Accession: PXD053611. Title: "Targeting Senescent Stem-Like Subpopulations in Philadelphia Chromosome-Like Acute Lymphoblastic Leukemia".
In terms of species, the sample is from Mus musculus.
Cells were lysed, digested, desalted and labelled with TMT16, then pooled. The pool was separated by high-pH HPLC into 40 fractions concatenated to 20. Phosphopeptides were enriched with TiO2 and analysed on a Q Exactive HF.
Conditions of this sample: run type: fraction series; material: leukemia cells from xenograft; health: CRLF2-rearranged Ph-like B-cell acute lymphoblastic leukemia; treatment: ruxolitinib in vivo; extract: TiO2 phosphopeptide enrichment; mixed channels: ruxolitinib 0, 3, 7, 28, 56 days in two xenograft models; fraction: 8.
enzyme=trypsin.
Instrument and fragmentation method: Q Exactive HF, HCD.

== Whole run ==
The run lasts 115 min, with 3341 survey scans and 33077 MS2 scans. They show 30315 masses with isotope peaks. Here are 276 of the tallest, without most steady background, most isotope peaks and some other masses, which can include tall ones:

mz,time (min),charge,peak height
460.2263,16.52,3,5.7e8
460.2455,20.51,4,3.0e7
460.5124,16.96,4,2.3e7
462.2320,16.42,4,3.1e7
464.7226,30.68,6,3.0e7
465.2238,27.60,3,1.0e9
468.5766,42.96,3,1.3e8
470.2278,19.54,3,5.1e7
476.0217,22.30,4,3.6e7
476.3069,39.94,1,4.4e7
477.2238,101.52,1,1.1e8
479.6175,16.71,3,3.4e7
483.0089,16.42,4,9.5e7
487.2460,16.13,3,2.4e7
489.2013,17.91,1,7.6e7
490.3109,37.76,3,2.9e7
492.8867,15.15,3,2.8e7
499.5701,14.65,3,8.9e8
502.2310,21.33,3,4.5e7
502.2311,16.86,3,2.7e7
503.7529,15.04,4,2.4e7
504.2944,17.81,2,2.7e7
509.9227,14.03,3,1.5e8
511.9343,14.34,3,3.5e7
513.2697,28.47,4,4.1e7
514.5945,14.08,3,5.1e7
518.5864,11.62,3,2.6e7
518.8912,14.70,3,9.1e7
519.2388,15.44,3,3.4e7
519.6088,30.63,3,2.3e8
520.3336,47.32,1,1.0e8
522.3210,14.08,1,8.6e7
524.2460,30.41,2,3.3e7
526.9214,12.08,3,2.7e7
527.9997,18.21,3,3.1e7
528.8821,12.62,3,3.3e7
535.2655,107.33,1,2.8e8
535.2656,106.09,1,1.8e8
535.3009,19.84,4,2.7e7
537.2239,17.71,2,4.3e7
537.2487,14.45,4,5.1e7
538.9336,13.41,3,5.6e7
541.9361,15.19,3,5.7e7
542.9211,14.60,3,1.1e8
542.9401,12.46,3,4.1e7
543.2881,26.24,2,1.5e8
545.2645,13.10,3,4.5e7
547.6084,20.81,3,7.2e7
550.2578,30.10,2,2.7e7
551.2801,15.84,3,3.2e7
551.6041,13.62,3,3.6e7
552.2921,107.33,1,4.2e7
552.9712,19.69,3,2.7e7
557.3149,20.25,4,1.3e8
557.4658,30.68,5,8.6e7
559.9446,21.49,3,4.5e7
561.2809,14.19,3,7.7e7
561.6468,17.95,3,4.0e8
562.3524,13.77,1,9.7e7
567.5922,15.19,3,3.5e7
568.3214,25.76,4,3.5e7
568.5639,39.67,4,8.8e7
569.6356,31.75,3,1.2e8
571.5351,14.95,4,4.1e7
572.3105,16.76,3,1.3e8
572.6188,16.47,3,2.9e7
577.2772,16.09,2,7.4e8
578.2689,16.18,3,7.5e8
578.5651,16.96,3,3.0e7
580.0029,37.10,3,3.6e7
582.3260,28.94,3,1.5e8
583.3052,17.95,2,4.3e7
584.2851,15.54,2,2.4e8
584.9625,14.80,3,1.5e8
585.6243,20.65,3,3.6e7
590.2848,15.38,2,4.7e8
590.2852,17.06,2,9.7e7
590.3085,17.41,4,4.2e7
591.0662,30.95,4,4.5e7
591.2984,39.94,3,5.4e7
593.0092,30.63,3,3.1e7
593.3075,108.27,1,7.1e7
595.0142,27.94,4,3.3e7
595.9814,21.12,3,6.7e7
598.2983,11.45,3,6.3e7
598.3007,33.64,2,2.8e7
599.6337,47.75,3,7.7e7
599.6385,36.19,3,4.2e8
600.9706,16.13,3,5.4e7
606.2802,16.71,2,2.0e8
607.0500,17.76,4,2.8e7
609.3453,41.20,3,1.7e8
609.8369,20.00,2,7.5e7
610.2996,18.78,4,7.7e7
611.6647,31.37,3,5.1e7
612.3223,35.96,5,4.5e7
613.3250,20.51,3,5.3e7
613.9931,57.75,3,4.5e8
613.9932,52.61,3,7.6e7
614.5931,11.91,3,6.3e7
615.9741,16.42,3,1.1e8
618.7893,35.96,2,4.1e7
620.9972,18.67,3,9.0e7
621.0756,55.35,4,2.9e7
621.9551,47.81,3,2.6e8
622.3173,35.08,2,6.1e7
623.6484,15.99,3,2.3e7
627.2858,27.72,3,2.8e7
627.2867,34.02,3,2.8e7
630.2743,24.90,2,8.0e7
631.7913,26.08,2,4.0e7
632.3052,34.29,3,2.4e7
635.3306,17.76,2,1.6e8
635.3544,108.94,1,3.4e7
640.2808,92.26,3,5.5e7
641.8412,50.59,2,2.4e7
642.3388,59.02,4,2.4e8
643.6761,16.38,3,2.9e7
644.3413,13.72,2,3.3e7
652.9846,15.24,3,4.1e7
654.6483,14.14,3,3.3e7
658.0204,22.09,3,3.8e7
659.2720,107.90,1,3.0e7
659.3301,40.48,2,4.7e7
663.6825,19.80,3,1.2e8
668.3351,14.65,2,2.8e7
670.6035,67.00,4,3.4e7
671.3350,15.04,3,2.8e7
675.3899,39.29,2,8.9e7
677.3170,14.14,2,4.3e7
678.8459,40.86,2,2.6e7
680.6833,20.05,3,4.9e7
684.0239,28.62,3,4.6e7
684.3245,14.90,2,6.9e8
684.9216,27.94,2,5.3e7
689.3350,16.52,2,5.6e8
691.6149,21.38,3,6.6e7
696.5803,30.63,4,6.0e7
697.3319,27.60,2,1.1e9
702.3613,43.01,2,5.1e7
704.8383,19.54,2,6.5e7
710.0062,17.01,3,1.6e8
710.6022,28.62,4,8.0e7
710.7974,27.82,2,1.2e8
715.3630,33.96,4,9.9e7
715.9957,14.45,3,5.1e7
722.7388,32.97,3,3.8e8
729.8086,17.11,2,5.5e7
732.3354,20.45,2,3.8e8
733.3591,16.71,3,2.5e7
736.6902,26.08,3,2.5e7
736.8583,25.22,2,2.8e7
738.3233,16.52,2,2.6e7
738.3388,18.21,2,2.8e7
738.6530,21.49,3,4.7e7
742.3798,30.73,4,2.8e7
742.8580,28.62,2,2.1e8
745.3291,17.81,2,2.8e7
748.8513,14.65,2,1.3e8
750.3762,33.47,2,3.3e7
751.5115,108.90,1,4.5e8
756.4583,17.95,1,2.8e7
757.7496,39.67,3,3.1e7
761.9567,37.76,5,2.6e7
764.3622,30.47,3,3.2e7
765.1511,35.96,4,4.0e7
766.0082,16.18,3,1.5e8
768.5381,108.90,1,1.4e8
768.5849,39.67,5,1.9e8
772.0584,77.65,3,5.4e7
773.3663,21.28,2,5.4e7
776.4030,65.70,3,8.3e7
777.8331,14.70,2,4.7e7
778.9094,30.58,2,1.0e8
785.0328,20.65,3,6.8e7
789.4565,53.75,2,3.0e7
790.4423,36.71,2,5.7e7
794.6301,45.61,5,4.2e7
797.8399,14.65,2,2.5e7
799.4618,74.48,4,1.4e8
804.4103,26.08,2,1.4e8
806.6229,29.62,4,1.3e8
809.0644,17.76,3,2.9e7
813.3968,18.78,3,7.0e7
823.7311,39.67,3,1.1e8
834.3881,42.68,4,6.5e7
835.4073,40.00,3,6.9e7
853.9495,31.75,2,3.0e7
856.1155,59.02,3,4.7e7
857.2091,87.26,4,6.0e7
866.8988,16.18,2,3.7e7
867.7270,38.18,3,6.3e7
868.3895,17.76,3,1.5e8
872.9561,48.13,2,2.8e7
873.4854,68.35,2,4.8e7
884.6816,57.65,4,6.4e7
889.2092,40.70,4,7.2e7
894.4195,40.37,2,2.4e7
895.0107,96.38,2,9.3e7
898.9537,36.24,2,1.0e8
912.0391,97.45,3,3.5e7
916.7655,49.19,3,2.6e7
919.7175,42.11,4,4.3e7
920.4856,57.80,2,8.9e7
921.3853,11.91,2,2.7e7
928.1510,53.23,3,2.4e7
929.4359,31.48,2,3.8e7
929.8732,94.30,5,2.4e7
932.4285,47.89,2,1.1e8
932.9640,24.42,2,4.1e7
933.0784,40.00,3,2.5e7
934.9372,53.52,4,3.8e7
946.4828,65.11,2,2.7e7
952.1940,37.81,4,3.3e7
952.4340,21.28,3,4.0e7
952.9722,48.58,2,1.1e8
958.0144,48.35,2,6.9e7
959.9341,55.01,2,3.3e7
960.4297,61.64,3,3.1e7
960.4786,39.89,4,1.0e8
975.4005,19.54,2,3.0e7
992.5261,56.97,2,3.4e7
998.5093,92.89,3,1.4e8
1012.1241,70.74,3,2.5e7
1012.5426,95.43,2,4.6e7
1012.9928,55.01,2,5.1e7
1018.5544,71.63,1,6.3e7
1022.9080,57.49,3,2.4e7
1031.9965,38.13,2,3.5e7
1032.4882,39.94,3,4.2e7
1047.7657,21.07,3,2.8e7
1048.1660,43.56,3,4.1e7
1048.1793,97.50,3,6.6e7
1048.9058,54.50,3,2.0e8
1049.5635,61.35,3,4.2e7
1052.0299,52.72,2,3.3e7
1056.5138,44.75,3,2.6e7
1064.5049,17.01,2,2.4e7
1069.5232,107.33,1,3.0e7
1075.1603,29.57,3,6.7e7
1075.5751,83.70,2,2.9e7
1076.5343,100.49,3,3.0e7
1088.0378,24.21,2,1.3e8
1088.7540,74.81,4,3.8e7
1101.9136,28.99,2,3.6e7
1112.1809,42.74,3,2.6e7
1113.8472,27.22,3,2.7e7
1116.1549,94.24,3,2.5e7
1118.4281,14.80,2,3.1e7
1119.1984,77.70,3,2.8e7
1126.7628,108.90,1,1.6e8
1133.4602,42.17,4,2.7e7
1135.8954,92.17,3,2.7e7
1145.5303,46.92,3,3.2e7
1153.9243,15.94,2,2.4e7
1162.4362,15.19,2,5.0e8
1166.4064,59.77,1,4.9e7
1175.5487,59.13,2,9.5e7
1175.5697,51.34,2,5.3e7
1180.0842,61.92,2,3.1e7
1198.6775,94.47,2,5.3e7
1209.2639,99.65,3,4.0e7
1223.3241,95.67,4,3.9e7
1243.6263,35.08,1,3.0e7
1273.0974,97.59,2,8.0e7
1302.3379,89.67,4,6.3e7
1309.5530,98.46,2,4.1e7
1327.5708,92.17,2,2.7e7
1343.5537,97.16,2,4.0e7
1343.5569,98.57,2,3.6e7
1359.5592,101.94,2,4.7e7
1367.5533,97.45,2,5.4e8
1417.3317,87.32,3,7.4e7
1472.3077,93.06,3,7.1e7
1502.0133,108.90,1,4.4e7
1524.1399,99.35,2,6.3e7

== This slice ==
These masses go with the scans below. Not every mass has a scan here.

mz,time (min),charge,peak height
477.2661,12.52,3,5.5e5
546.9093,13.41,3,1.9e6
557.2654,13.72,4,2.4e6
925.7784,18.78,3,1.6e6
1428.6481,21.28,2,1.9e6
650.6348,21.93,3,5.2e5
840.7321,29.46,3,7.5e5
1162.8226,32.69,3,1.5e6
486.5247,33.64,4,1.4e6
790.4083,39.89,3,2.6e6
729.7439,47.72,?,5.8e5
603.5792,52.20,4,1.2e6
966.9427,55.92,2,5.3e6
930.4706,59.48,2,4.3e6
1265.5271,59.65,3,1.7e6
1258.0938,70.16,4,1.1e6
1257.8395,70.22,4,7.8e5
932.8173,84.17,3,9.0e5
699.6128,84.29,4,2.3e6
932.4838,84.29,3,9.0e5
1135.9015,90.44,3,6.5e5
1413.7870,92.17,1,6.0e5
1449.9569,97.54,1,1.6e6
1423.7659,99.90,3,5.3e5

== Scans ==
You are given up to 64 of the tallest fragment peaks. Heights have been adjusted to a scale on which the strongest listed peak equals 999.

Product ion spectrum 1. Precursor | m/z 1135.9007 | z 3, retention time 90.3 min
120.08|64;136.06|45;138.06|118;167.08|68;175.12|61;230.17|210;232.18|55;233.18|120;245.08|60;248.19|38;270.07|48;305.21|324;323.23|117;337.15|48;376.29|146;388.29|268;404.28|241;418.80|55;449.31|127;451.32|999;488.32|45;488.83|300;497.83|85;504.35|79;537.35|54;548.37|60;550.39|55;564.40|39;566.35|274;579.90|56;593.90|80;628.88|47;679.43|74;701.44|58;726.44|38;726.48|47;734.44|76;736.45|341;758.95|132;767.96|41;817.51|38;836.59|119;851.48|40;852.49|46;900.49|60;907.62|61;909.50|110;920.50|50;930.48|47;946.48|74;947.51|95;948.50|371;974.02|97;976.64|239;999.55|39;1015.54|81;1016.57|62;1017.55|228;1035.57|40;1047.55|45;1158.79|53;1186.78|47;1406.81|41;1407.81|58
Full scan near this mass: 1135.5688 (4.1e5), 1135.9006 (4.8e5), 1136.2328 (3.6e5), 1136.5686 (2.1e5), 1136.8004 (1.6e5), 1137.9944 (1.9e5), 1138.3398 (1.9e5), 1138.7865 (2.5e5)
Ranked matches:
#1 (tmtpro)-VK(tmtpro)AS(ph)PITNDGEDEFVPS(ph)DGLDK(tmtpro) | secure
Fragment annotation:
ion	m/z
y1	451.32
y2	566.35
y3	679.43
y4	736.45
y5	851.48
b1	404.28
b2	836.59
b2++	418.80
b3	907.62
y6-H3PO4	920.50
y7-H3PO4	1017.55
b4-H3PO4	976.64
b4-H3PO4++	488.83
b5-H3PO4++	537.35
b6-H3PO4	1186.78
b6-H3PO4++	593.90
b8-H3PO4++	701.44
b9-H3PO4++	758.95
b12-H3PO4++	909.50
b13-H3PO4++	974.02
b14-H3PO4++	1047.55
a1	376.29
internal ED	245.08
internal K(tmtpro)A	504.35
imm(F)	120.08
cleaved tag	305.21

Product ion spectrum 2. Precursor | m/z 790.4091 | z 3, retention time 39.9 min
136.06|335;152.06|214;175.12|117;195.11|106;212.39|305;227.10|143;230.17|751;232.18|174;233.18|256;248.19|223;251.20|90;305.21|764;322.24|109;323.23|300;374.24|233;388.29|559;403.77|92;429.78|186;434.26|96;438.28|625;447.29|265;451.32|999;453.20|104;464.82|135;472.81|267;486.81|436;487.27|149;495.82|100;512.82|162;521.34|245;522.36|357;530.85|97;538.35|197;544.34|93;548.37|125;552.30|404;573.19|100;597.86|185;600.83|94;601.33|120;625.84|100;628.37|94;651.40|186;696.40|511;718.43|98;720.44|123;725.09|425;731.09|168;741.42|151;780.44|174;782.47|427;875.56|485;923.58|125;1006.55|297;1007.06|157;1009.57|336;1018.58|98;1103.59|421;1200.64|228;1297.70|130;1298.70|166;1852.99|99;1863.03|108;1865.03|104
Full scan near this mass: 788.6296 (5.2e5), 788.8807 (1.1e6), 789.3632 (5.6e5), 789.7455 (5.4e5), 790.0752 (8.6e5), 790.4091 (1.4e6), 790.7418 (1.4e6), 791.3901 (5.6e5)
Ranked matches:
#1 (tmtpro)-S(ph)K(tmtpro)S(ph)PPPPEEEAK(tmtpro) with an M+1 precursor | secure
Fragment annotation:
ion	m/z
y1	451.32
y2	522.36
y3	651.40
y4	780.44
y7	1103.59
y7++	552.30
y8	1200.64
y8++	600.83
y9	1297.70
b2-H3PO4++	403.77
b3-H3PO4++	487.27
internal PPEE	453.20
cleaved tag	305.21
y8++ 13C	601.33
y9 13C	1298.70

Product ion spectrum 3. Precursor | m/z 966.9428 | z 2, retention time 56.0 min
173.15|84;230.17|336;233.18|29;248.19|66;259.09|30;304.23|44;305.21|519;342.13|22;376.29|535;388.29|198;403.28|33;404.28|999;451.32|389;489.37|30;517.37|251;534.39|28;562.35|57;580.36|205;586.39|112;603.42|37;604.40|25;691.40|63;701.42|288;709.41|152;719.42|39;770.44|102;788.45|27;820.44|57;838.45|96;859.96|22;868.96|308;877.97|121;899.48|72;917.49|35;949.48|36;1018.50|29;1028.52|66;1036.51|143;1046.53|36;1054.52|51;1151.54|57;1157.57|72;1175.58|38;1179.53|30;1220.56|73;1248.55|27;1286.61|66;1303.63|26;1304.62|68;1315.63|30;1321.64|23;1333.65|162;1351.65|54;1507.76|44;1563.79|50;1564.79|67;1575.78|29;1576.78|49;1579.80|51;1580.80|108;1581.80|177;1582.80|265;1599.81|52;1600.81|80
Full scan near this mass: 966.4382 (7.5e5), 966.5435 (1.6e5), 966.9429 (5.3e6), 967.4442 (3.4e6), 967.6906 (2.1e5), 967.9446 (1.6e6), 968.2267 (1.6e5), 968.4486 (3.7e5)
Ranked matches:
#1 (tmtpro)-VLS(ph)DS(ph)EEEEK(tmtpro) | secure
Fragment annotation:
ion	m/z
y1	451.32
y2	580.36
y3	709.41
y4	838.45
b1	404.28
b2	517.37
y2-H2O	562.35
y3-H2O	691.40
y4-H2O	820.44
y5-H2O	949.48
y6-H3PO4	1036.51
y7-H3PO4	1151.54
b3-H3PO4	586.39
b4-H3PO4	701.42
a1	376.29
a2	489.37
internal EE	259.09
cleaved tag	305.21

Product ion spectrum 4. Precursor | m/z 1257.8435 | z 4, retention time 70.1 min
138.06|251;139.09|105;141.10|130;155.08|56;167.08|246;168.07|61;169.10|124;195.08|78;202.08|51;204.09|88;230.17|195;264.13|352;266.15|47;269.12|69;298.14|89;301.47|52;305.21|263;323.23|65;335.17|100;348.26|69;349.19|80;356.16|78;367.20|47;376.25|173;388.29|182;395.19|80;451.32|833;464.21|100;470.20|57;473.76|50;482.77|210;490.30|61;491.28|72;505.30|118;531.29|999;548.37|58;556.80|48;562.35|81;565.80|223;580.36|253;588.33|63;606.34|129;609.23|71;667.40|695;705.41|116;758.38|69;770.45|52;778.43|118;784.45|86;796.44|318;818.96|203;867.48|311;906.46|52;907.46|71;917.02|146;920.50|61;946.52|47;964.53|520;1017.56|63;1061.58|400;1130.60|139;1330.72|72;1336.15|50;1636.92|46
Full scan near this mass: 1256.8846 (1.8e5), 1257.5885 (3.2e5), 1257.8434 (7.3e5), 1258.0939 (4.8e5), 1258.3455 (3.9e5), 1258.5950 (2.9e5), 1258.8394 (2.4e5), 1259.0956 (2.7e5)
Ranked matches:
#1 (tmtpro)-AETVSQSQK(tmtpro)S(ph)PVSNYSEC(cam)DAPGNSNSSVSIS(ph)PPAESEK(tmtpro) with an M+1 precursor | favoured
#2 (tmtpro)-AETVSQS(ph)QK(tmtpro)SPVSNYSEC(cam)DAPGNSNSSVSIS(ph)PPAESEK(tmtpro) with an M+1 precursor | outside chance
The peaks do not settle the modification site.
Fragment annotation, assuming the first:
ion	m/z
y1	451.32
y2	580.36
y3	667.40
y4	796.44
y5	867.48
y6	964.53
y6++	482.77
y7	1061.58
y7++	531.29
b1	376.25
b2	505.30
b3	606.34
b4	705.41
b6	920.50
b9++	784.45
y2-H2O	562.35
y4-H2O	778.43
y6-H2O	946.52
y6-H2O++	473.76
y8-H3PO4	1130.60
y8-H3PO4++	565.80
y10-H3PO4	1330.72
b3-H2O	588.33
b10-H3PO4	1636.92
b10-H3PO4++	818.96
b12-H3PO4++	917.02
b14-H3PO4++	1017.56
a1	348.26
internal AP-CO	141.10
internal PG	155.08
internal AP	169.10
internal SN	202.08
internal PPA	266.15
internal PGN	269.12
internal PAE	298.14
internal PGNS	356.16
internal PPAE	395.19
internal VSNY	464.21
internal PGNSN	470.20
cleaved tag	305.21

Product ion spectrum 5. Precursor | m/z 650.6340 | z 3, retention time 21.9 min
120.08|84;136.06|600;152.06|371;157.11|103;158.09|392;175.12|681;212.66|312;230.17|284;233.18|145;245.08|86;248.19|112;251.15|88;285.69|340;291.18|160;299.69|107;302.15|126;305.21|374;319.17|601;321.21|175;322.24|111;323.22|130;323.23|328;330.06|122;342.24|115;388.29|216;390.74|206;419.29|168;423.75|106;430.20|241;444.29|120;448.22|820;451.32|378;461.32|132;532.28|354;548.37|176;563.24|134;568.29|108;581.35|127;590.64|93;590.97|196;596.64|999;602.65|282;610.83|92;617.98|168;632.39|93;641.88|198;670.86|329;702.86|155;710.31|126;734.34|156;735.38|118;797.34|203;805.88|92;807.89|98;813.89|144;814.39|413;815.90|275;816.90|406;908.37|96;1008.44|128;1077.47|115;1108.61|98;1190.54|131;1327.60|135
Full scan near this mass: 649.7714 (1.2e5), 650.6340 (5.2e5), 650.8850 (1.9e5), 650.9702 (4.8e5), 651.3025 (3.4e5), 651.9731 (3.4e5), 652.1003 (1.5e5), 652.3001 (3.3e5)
Ranked matches:
#1 (tmtpro)-RHLS(ph)M(ox)QSFDESGR | secure
Fragment annotation:
ion	m/z
y1	175.12
y3	319.17
y4	448.22
y5	563.24
y6	710.31
y7	797.34
b1	461.32
b2++	299.69
y1-H2O	157.11
y1-NH3	158.09
y3-NH3	302.15
y4-H2O	430.20
y8-NH3	908.37
y9-CH4SO	1008.44
b2-NH3	581.35
b2-NH3++	291.18
b4-H3PO4++	390.74
b9-H3PO4++	702.86
precursor-H3PO4+++	617.98
imm(F)	120.08
cleaved tag	305.21

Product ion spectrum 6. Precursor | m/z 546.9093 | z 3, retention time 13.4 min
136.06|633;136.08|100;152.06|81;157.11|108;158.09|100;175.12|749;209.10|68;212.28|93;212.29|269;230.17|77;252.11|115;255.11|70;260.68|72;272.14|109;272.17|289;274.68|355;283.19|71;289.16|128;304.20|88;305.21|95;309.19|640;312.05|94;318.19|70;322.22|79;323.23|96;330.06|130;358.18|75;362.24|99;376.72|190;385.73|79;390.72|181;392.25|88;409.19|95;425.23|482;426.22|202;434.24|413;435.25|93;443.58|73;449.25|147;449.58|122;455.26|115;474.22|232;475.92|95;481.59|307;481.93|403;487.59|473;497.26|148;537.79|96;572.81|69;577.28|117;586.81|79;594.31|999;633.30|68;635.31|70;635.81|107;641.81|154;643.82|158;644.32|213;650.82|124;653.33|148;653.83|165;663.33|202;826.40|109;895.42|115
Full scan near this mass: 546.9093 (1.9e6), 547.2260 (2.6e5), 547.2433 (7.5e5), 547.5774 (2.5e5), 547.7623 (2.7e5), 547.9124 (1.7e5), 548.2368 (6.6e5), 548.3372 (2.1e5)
Ranked matches:
#1 (tmtpro)-SRS(ph)YS(ph)PAHNR | secure
Fragment annotation:
ion	m/z
y1	175.12
y2	289.16
y3	426.22
y4	497.26
y5	594.31
b1	392.25
b2++	274.68
b3++	358.18
y1-H2O	157.11
y1-NH3	158.09
y2-NH3	272.14
y3-NH3	409.19
y5-NH3	577.28
y6-H3PO4	663.33
y7-H3PO4	826.40
b3-H3PO4++	309.19
b4-H3PO4++	390.72
b5-H3PO4++	474.22
imm(Y)	136.08
cleaved tag	305.21

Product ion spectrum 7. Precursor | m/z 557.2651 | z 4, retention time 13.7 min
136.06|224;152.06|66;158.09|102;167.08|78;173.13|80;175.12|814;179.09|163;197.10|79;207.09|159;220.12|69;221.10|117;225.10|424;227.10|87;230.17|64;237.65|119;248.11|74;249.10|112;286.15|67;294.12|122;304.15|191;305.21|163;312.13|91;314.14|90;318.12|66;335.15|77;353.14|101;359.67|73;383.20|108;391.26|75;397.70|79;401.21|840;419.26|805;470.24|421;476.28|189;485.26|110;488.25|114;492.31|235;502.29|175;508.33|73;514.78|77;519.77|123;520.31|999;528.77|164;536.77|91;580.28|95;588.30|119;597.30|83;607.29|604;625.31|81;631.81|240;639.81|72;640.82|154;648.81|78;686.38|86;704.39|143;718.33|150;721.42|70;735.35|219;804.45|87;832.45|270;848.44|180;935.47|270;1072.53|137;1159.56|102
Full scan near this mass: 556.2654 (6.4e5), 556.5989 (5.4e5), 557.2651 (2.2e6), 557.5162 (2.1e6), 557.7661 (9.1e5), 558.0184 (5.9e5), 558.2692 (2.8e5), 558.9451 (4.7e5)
Ranked matches:
#1 (tmtpro)-NTPSQHSHSIQHS(ph)PER | secure
Fragment annotation:
ion	m/z
y1	175.12
y3	401.21
y5++	353.14
b1	419.26
b2	520.31
b4	704.39
b5	832.45
b6++	485.26
b7++	528.77
b8++	597.30
b9++	640.82
y1-NH3	158.09
y2-H2O	286.15
y3-H2O	383.20
y4-H3PO4	470.24
y5-H3PO4	607.29
y5-H3PO4++	304.15
y6-H3PO4	735.35
y7-H3PO4	848.44
y8-H3PO4	935.47
y9-H3PO4	1072.53
y9-H3PO4++	536.77
y10-H3PO4	1159.56
y10-H3PO4++	580.28
y11-H3PO4++	648.81
b2-H2O	502.29
b4-H2O	686.38
b7-H2O++	519.77
b8-H2O++	588.30
b9-H2O++	631.81
a1	391.26
a2	492.31
a5	804.45
internal HS-CO	197.10
internal HS-H2O	207.09
internal HS	225.10
internal PE	227.10
internal SHS-H2O	294.12
internal SHS	312.13
cleaved tag	305.21

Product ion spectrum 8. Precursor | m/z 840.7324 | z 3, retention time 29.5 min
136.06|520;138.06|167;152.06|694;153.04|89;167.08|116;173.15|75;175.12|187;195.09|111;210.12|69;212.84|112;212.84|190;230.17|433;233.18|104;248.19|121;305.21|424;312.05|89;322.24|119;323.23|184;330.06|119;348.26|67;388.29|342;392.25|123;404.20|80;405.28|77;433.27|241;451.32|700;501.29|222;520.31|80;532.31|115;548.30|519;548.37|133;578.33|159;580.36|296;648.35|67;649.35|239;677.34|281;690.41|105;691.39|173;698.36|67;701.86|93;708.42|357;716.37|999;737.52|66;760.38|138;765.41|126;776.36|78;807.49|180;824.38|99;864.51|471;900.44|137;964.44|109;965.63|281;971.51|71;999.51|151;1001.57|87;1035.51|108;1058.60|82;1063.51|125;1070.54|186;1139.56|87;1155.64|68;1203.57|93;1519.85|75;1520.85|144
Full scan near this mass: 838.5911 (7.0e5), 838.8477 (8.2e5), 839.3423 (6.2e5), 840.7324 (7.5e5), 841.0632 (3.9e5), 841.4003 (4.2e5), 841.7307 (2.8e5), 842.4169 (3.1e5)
Ranked matches:
#1 (tmtpro)-QDEM(ox)M(ox)GVAS(ph)PGHGVQEK(tmtpro) | secure
Fragment annotation:
ion	m/z
y1	451.32
y2	580.36
y3	708.42
y4	807.49
y5	864.51
y6	1001.57
y6++	501.29
y7	1058.60
y8	1155.64
y8++	578.33
b1	433.27
b2	548.30
b3	677.34
b4	824.38
y3-H2O	690.41
y3-NH3	691.39
y10-H3PO4++	648.35
b4-CH4SO	760.38
b6-CH4SO	964.44
b7-CH4SO	1063.51
a1	405.28
a2	520.31
a3	649.35
cleaved tag	305.21

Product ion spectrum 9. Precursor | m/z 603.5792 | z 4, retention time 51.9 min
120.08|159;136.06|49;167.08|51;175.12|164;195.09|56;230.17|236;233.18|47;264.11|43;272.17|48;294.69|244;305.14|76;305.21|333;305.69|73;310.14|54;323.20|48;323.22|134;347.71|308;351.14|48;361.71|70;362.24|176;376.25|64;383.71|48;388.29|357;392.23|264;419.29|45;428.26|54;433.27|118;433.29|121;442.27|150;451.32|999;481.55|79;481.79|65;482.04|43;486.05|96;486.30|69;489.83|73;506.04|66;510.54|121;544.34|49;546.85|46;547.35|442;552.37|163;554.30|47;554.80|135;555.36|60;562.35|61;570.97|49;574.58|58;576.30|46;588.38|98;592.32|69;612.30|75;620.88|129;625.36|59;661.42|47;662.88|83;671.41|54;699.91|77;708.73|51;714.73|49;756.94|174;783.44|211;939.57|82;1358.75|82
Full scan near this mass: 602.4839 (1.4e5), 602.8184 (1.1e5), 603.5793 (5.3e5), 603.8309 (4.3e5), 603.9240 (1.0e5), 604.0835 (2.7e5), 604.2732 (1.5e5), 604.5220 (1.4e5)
Ranked matches:
#1 (tmtpro)-QK(tmtpro)LDFTGNSS(ph)GHK(tmtpro) | uncertain
#2 (tmtpro)-QK(tmtpro)LDFTGNS(ph)SGHK(tmtpro) | outside chance
The peaks do not settle the modification site.
Fragment annotation, assuming the first:
ion	m/z
y1	451.32
y2	588.38
y2++	294.69
y3++	323.20
b1	433.27
b2++	433.29
b3++	489.83
b4++	547.35
b5++	620.88
b6++	671.41
b7++	699.91
b8++	756.94
internal K(tmtpro)LD	661.42
imm(F)	120.08
cleaved tag	305.21

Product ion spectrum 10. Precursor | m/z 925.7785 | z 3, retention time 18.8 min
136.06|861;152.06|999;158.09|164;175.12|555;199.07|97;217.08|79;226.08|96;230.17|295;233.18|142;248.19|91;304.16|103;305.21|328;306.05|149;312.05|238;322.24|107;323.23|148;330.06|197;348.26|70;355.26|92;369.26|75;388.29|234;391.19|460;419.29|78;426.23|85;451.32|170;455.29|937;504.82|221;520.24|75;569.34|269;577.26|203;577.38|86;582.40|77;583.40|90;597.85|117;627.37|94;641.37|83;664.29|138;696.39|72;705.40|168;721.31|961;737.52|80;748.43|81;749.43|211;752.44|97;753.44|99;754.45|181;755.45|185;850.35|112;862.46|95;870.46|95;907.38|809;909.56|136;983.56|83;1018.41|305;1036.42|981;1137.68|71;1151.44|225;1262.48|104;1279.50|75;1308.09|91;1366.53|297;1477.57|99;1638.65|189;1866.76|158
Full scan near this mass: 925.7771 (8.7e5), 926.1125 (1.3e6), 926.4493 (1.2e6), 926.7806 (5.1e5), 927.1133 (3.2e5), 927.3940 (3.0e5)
Ranked matches:
#1 (tmtpro)-K(tmtpro)GDVEGSQSQDEGEGSGESER | secure
Fragment annotation:
ion	m/z
y1	175.12
y2	304.16
y3	391.19
y4	520.24
y5	577.26
y6	664.29
y7	721.31
y8	850.35
y9	907.38
y10	1036.42
y11	1151.44
y12	1279.50
y13	1366.53
y16	1638.65
y18	1866.76
b1	737.52
b1++	369.26
b3	909.56
b3++	455.29
b4++	504.82
b5	1137.68
b5++	569.34
b6++	597.85
b7++	641.37
b8++	705.40
b11++	870.46
y1-NH3	158.09
y10-H2O	1018.41
y12-NH3	1262.48
y14-NH3	1477.57
b8-H2O++	696.39
internal ES-H2O	199.07
internal ES	217.08
cleaved tag	305.21

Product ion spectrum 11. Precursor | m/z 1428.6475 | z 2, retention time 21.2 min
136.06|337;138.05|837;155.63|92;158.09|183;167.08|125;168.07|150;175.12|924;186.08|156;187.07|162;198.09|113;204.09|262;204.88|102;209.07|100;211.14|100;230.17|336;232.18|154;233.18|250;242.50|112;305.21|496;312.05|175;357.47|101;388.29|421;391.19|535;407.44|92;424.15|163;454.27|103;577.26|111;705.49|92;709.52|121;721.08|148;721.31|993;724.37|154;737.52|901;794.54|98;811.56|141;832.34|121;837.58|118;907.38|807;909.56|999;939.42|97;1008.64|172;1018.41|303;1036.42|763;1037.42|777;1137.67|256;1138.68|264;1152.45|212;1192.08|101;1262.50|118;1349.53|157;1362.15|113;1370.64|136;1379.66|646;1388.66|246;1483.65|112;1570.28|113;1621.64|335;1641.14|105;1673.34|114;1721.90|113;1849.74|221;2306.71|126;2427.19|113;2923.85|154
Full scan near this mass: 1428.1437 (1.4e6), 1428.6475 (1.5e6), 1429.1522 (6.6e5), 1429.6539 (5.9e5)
Ranked matches:
#1 (tmtpro)-K(tmtpro)GDVEGS(ph)QSQDEGEGSGESER with an M+1 precursor | uncertain
#2 (tmtpro)-K(tmtpro)GDVEGSQS(ph)QDEGEGSGESER with an M+1 precursor | outside chance
The peaks do not settle the modification site.
Fragment annotation, assuming the first:
ion	m/z
y1	175.12
y3	391.19
y5	577.26
y7	721.31
y9	907.38
y10	1036.42
b1	737.52
b2	794.54
b3	909.56
b4	1008.64
b5	1137.67
y1-NH3	158.09
y8-H2O	832.34
y10-H2O	1018.41
b11-H3PO4	1721.90
a1	709.52
internal EG	187.07
cleaved tag	305.21
y10 13C	1037.42
b5 13C	1138.68

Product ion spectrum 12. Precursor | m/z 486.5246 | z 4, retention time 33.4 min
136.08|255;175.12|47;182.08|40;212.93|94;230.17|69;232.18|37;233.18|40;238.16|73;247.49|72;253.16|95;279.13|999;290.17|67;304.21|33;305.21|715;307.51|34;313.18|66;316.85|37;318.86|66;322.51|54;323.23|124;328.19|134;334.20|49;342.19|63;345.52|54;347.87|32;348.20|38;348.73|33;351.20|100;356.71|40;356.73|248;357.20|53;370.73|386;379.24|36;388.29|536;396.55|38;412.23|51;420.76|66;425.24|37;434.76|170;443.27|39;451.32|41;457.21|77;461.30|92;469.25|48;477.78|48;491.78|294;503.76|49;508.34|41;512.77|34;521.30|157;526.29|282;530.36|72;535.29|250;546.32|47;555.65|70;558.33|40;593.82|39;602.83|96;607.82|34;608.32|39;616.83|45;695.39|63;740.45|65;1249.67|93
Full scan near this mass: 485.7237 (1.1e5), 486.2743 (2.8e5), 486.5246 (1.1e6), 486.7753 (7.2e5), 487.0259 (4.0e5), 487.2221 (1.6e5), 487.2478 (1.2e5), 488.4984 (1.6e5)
Ranked matches:
#1 (tmtpro)-R(me2)GGHQNSYK(tmtpro)PY | favoured
Fragment annotation:
ion	m/z
y1	182.08
y2	279.13
b4	740.45
b4++	370.73
b4+++	247.49
b5++	434.76
b5+++	290.17
b6++	491.78
b6+++	328.19
b7++	535.29
b7+++	357.20
b8++	616.83
b9+++	555.65
b7-H2O++	526.29
b8-H2O++	607.82
internal K(tmtpro)P	530.36
imm(Y)	136.08
cleaved tag	305.21
b8-H2O++ 13C	608.32

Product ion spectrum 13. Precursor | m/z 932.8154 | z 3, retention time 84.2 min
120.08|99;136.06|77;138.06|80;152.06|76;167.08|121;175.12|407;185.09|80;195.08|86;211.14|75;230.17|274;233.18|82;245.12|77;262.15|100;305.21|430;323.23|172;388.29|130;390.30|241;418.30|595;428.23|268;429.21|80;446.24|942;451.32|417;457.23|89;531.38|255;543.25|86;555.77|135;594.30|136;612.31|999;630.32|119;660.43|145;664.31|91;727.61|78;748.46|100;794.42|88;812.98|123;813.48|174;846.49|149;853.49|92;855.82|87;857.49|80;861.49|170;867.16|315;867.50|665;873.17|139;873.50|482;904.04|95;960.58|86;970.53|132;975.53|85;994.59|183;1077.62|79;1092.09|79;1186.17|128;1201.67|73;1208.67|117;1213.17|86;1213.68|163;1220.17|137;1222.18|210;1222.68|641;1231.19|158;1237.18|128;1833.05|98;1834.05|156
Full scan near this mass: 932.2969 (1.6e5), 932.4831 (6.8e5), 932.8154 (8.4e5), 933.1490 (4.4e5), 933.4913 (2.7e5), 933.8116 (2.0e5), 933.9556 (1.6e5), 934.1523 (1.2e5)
Ranked matches:
#1 (tmtpro)-LLEGEEERLK(tmtpro)LS(ph)PS(ph)PSSR with an M+1 precursor | secure
Fragment annotation:
ion	m/z
y1	175.12
y2	262.15
y4	446.24
b1	418.30
b2	531.38
b3	660.43
b5	846.49
b6	975.53
b13++	1092.09
y2-NH3	245.12
y4-H2O	428.23
y4-NH3	429.21
y6-H3PO4	612.31
b12-H3PO4++	994.59
a1	390.30
cleaved tag	305.21

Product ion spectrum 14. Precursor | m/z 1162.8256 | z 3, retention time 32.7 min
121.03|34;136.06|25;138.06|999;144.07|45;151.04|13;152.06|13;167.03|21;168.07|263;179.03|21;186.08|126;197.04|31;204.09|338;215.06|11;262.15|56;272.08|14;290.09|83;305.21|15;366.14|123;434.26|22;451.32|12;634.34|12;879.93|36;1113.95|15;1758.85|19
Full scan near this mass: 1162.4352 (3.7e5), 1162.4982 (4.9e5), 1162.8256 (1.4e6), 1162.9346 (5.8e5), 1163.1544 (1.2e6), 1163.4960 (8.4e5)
Ranked matches: unknown

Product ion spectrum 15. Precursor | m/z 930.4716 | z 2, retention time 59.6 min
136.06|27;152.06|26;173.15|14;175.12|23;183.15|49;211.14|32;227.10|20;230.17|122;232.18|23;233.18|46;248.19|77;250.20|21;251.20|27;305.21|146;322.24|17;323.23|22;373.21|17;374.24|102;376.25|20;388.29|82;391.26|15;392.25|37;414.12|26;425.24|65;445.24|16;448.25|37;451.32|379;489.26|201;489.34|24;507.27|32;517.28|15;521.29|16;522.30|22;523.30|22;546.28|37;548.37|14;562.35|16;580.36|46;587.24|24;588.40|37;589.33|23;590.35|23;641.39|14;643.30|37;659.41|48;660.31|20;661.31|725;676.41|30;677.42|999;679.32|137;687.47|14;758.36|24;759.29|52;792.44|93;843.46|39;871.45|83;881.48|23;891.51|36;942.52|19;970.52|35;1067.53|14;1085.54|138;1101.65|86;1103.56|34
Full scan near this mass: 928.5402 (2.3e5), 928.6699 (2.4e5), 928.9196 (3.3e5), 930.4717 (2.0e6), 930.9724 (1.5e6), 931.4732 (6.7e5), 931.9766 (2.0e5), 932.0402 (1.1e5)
Ranked matches:
#1 (tmtpro)-S(ph)DGDPIVDPEK(tmtpro) | secure
Fragment annotation:
ion	m/z
y1	451.32
y2	580.36
y3	677.42
y4	792.44
y5	891.51
y7	1101.65
b2	587.24
b4	759.29
y2-H2O	562.35
y3-H2O	659.41
b2-H3PO4	489.26
b3-H3PO4	546.28
b4-H3PO4	661.31
b5-H3PO4	758.36
b6-H3PO4	871.45
b7-H3PO4	970.52
b8-H3PO4	1085.54
precursor-H3PO4++	881.48
internal PI-CO	183.15
internal PI	211.14
internal PE	227.10
internal DPIV	425.24
cleaved tag	305.21

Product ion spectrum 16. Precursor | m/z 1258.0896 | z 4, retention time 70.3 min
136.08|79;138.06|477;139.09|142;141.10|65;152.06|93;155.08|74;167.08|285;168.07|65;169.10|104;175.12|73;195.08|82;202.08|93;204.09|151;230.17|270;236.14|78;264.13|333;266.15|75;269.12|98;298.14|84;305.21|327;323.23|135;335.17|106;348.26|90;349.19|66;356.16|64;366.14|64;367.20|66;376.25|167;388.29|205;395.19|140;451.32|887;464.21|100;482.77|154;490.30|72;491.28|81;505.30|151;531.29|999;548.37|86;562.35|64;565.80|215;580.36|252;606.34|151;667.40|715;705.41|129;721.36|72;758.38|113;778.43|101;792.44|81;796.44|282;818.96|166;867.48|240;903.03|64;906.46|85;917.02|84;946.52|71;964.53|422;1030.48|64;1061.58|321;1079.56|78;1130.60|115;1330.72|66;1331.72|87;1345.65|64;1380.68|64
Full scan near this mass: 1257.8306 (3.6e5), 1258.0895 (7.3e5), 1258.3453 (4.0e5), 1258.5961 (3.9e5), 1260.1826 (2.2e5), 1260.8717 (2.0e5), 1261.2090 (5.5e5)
Ranked matches:
#1 (tmtpro)-AETVSQSQK(tmtpro)S(ph)PVSNYSEC(cam)DAPGNSNSSVSIS(ph)PPAESEK(tmtpro) with an M+2 precursor | uncertain
#2 (tmtpro)-AETVSQS(ph)QK(tmtpro)SPVSNYSEC(cam)DAPGNSNSSVSIS(ph)PPAESEK(tmtpro) with an M+2 precursor | outside chance
The peaks do not settle the modification site.
Fragment annotation, assuming the first:
ion	m/z
y1	451.32
y2	580.36
y3	667.40
y4	796.44
y5	867.48
y6	964.53
y6++	482.77
y7	1061.58
y7++	531.29
b1	376.25
b2	505.30
b3	606.34
b4	705.41
b5	792.44
y2-H2O	562.35
y4-H2O	778.43
y6-H2O	946.52
y8-H3PO4	1130.60
y8-H3PO4++	565.80
y10-H3PO4	1330.72
b10-H3PO4++	818.96
b12-H3PO4++	917.02
a1	348.26
internal AP-CO	141.10
internal PG	155.08
internal AP	169.10
internal SN	202.08
internal PPA	266.15
internal PGN	269.12
internal PAE	298.14
internal PGNS	356.16
internal PPAE	395.19
internal VSNY	464.21
imm(Y)	136.08
cleaved tag	305.21
y10-H3PO4 13C	1331.72

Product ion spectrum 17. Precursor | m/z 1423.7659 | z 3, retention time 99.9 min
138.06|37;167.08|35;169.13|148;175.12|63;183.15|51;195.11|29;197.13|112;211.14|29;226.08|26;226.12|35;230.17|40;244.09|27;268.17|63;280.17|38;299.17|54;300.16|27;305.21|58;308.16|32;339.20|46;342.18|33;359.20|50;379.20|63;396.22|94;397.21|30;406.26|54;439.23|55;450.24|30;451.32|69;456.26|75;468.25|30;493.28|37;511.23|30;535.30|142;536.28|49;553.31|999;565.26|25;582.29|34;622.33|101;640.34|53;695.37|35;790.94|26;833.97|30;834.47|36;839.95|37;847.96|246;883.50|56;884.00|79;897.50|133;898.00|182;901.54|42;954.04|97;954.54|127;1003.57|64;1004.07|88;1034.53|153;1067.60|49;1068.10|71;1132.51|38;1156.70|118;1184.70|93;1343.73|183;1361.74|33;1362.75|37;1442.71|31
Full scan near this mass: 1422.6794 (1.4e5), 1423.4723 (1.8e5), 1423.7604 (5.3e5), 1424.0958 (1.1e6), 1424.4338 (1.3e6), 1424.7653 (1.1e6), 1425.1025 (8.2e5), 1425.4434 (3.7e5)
Ranked matches:
#1 (tmtpro)-TEPLRPSVPQNGNVLVQPVAAENIPVIPLSDS(ph)PPPSR | uncertain
#2 (tmtpro)-TEPLRPSVPQNGNVLVQPVAAENIPVIPLS(ph)DSPPPSR | outside chance
The peaks do not settle the modification site.
Fragment annotation, assuming the first:
ion	m/z
y1	175.12
y3	359.20
y4	456.26
y5	553.31
y10	1132.51
b1	406.26
b2	535.30
b5	901.54
b8	1184.70
b12++	790.94
b13++	847.96
b14++	897.50
b15++	954.04
b16++	1003.57
b17++	1067.60
y3-NH3	342.18
y4-NH3	439.23
y5-NH3	536.28
y6-H3PO4	622.33
y10-H3PO4	1034.53
y13-H3PO4	1343.73
a8	1156.70
internal VP-CO	169.13
internal PL-CO	183.15
internal PP	195.11
internal VP	197.13
internal PL	211.14
internal EN-H2O	226.08
internal PQ	226.12
internal EN	244.09
internal PVA	268.17
internal PVAA	339.20
internal PPPS	379.20
internal QPVA	396.22
internal PVAAE	468.25
internal PQNGN	511.23
internal PVAAEN	582.29
cleaved tag	305.21
b14++ 13C	898.00
b15++ 13C	954.54
b16++ 13C	1004.07
b17++ 13C	1068.10

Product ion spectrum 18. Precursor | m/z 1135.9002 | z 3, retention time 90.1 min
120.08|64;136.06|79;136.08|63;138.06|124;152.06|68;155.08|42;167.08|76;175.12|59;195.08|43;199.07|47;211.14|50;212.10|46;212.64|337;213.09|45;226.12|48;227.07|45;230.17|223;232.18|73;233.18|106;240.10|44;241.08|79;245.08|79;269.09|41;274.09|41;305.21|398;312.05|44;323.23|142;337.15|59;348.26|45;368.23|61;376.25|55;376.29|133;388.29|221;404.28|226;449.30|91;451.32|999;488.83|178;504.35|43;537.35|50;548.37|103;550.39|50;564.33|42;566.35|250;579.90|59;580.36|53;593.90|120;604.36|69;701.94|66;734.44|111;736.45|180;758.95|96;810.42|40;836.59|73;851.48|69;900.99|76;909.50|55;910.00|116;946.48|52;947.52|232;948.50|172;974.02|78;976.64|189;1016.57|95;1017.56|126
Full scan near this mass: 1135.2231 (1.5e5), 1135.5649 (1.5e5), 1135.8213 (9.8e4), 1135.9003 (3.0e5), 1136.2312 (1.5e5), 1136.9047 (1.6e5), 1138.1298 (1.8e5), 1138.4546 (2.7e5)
The same precursor as scan 1 and at about the same time. Shared peaks include scan 1's b1, b2, y1, y2, y4 and y5.
Ranked matches:
#1 (tmtpro)-VK(tmtpro)AS(ph)PITNDGEDEFVPS(ph)DGLDK(tmtpro) | secure
Fragment annotation:
ion	m/z
y1	451.32
y2	566.35
y4	736.45
y5	851.48
b1	404.28
b2	836.59
y7-H3PO4	1017.56
b4-H3PO4	976.64
b4-H3PO4++	488.83
b5-H3PO4++	537.35
b6-H3PO4++	593.90
b9-H3PO4++	758.95
b12-H3PO4++	909.50
b13-H3PO4++	974.02
a1	376.29
internal PI	211.14
internal ED-H2O	227.07
internal ED	245.08
internal K(tmtpro)A	504.35
imm(F)	120.08
cleaved tag	305.21
b12-H3PO4++ 13C	910.00

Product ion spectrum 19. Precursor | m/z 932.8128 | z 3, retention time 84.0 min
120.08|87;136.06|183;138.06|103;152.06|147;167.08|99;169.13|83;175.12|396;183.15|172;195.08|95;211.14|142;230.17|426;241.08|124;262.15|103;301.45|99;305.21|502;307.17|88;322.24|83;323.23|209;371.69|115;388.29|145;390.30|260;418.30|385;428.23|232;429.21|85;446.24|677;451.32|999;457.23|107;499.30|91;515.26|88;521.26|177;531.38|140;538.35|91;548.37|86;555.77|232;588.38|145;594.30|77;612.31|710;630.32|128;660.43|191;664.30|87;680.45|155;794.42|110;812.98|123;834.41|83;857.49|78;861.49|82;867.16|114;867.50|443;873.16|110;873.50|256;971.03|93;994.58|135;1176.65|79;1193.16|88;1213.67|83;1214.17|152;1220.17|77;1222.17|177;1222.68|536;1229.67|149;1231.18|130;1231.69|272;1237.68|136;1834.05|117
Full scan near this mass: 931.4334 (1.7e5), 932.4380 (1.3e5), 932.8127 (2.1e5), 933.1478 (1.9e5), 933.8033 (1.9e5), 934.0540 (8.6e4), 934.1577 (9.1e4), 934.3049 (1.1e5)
Ranked matches:
#1 (tmtpro)-LLEGEEERLK(tmtpro)LS(ph)PS(ph)PSSR with an M+1 precursor | probable
Fragment annotation:
ion	m/z
y1	175.12
y2	262.15
y4	446.24
b1	418.30
b2	531.38
b3	660.43
y4-H2O	428.23
y4-NH3	429.21
y5-H3PO4	515.26
y6-H3PO4	612.31
b12-H3PO4++	994.58
a1	390.30
cleaved tag	305.21

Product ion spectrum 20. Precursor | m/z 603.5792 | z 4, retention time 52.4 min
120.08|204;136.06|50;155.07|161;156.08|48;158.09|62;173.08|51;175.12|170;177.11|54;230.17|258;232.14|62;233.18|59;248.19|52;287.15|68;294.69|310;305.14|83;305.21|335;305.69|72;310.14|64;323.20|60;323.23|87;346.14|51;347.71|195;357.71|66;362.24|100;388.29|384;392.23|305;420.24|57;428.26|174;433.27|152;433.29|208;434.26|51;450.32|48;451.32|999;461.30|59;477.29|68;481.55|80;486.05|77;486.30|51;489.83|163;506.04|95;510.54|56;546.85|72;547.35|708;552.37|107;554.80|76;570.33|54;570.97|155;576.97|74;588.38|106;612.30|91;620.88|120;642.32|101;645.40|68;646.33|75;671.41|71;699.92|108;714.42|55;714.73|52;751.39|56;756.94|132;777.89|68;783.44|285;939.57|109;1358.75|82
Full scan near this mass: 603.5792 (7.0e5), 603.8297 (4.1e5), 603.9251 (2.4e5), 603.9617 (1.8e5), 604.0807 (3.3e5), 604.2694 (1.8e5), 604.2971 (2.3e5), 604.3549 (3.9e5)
Ranked matches:
#1 (tmtpro)-QK(tmtpro)LDFTGNSS(ph)GHK(tmtpro) | probable
Fragment annotation:
ion	m/z
y1	451.32
y2	588.38
y2++	294.69
y3	645.40
y3++	323.20
b1	433.27
b2++	433.29
b3++	489.83
b4++	547.35
b5++	620.88
b6++	671.41
b7++	699.92
b8++	756.94
y4-H3PO4	714.42
y4-H3PO4++	357.71
imm(F)	120.08
cleaved tag	305.21

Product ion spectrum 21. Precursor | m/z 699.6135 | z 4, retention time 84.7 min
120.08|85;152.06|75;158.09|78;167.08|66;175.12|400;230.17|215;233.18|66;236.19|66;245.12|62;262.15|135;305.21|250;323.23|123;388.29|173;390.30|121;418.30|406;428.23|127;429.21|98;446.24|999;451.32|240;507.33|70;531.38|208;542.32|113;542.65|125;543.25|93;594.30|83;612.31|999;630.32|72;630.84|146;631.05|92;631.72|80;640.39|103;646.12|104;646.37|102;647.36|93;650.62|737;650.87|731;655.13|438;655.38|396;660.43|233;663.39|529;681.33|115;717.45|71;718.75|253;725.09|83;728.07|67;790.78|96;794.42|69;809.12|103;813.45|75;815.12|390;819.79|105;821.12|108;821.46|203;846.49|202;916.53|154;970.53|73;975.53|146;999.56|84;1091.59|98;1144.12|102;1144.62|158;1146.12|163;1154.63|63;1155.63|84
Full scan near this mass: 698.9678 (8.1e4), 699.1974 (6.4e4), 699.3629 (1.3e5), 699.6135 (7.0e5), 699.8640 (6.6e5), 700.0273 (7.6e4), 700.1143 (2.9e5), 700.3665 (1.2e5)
Ranked matches:
#1 (tmtpro)-LLEGEEERLK(tmtpro)LS(ph)PS(ph)PSSR | secure
Fragment annotation:
ion	m/z
y1	175.12
y2	262.15
y4	446.24
b1	418.30
b2	531.38
b3	660.43
b4	717.45
b5	846.49
b6	975.53
b8++	630.84
b11+++	640.39
y1-NH3	158.09
y2-NH3	245.12
y4-H2O	428.23
y4-NH3	429.21
y6-H3PO4	612.31
a1	390.30
cleaved tag	305.21

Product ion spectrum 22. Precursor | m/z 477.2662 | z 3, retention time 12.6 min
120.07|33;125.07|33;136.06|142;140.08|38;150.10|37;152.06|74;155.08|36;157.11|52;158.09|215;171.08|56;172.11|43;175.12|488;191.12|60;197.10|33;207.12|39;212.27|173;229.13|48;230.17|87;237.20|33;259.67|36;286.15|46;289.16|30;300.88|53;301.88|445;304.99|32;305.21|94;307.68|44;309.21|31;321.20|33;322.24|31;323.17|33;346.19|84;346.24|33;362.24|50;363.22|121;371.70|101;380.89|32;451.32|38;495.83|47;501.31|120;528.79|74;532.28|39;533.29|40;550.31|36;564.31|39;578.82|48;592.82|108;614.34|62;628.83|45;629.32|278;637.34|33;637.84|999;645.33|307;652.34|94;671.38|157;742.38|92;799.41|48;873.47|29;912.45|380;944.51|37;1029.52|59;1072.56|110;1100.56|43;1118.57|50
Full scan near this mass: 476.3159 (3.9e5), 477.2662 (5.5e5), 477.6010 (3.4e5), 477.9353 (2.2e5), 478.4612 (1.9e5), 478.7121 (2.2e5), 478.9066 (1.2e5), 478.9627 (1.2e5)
Ranked matches:
#1 (tmtpro)-GRP(ox)GPP(ox)GTAGAR | probable
Fragment annotation:
ion	m/z
y1	175.12
y6	532.28
y7	645.33
y7++	323.17
y8	742.38
y8++	371.70
y9	799.41
y10	912.45
b1	362.24
b2++	259.67
b8++	528.79
b9++	564.31
b10++	592.82
y1-H2O	157.11
y1-NH3	158.09
y2-NH3	229.13
y3-NH3	286.15
b2-NH3	501.31
b3-NH3++	307.68
b4-NH3	671.38
cleaved tag	305.21

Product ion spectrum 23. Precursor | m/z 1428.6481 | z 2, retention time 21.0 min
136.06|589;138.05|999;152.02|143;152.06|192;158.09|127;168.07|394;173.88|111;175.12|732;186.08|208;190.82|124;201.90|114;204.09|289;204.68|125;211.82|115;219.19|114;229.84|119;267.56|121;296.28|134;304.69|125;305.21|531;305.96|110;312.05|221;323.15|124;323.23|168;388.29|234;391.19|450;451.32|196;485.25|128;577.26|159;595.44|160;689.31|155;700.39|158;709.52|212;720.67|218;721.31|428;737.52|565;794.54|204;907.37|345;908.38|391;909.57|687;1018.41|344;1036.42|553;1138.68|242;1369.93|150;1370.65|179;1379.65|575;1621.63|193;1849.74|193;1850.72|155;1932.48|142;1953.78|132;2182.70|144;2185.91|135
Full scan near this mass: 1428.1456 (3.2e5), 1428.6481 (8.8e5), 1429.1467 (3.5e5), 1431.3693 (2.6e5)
Ranked matches:
#1 (tmtpro)-K(tmtpro)GDVEGS(ph)QSQDEGEGSGESER with an M+1 precursor | outside chance
#2 (tmtpro)-K(tmtpro)GDVEGSQS(ph)QDEGEGSGESER with an M+1 precursor | outside chance
#3 (tmtpro)-K(tmtpro)GDVEGS(ph)QSQ(deam)DEGEGSGESER | outside chance
#4 (tmtpro)-K(tmtpro)GDVEGS(ph)Q(deam)SQDEGEGSGESER | outside chance
Fragment annotation, assuming the first:
ion	m/z
y1	175.12
y3	391.19
y5	577.26
y7	721.31
y9	907.37
y10	1036.42
b1	737.52
b2	794.54
b3	909.57
y1-NH3	158.09
y10-H2O	1018.41
a1	709.52
cleaved tag	305.21
y9 13C	908.38

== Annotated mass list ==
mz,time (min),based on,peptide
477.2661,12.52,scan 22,(tmtpro)-GRP(ox)GPP(ox)GTAGAR
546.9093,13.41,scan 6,(tmtpro)-SRS(ph)YS(ph)PAHNR
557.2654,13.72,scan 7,(tmtpro)-NTPSQHSHSIQHS(ph)PER
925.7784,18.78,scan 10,(tmtpro)-K(tmtpro)GDVEGSQSQDEGEGSGESER
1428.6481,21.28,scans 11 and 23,(tmtpro)-K(tmtpro)GDVEGS(ph)QSQDEGEGSGESER with an M+1 precursor (site uncertain)
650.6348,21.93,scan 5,(tmtpro)-RHLS(ph)M(ox)QSFDESGR
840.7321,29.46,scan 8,(tmtpro)-QDEM(ox)M(ox)GVAS(ph)PGHGVQEK(tmtpro)
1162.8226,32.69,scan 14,unassigned
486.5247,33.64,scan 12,(tmtpro)-R(me2)GGHQNSYK(tmtpro)PY (uncertain)
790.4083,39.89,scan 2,(tmtpro)-S(ph)K(tmtpro)S(ph)PPPPEEEAK(tmtpro) with an M+1 precursor
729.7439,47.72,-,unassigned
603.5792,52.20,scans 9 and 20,(tmtpro)-QK(tmtpro)LDFTGNSS(ph)GHK(tmtpro)
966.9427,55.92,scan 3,(tmtpro)-VLS(ph)DS(ph)EEEEK(tmtpro)
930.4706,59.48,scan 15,(tmtpro)-S(ph)DGDPIVDPEK(tmtpro)
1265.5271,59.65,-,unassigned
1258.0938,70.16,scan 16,(tmtpro)-AETVSQSQK(tmtpro)S(ph)PVSNYSEC(cam)DAPGNSNSSVSIS(ph)PPAESEK(tmtpro) with an M+2 precursor (uncertain)
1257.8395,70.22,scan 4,(tmtpro)-AETVSQSQK(tmtpro)S(ph)PVSNYSEC(cam)DAPGNSNSSVSIS(ph)PPAESEK(tmtpro) with an M+1 precursor (site uncertain)
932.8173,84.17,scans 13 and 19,(tmtpro)-LLEGEEERLK(tmtpro)LS(ph)PS(ph)PSSR with an M+1 precursor
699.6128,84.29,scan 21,(tmtpro)-LLEGEEERLK(tmtpro)LS(ph)PS(ph)PSSR
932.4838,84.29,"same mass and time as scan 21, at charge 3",(tmtpro)-LLEGEEERLK(tmtpro)LS(ph)PS(ph)PSSR
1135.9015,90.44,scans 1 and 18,(tmtpro)-VK(tmtpro)AS(ph)PITNDGEDEFVPS(ph)DGLDK(tmtpro)
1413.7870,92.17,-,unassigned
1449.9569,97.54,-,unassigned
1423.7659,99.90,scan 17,(tmtpro)-TEPLRPSVPQNGNVLVQPVAAENIPVIPLSDS(ph)PPPSR (site uncertain)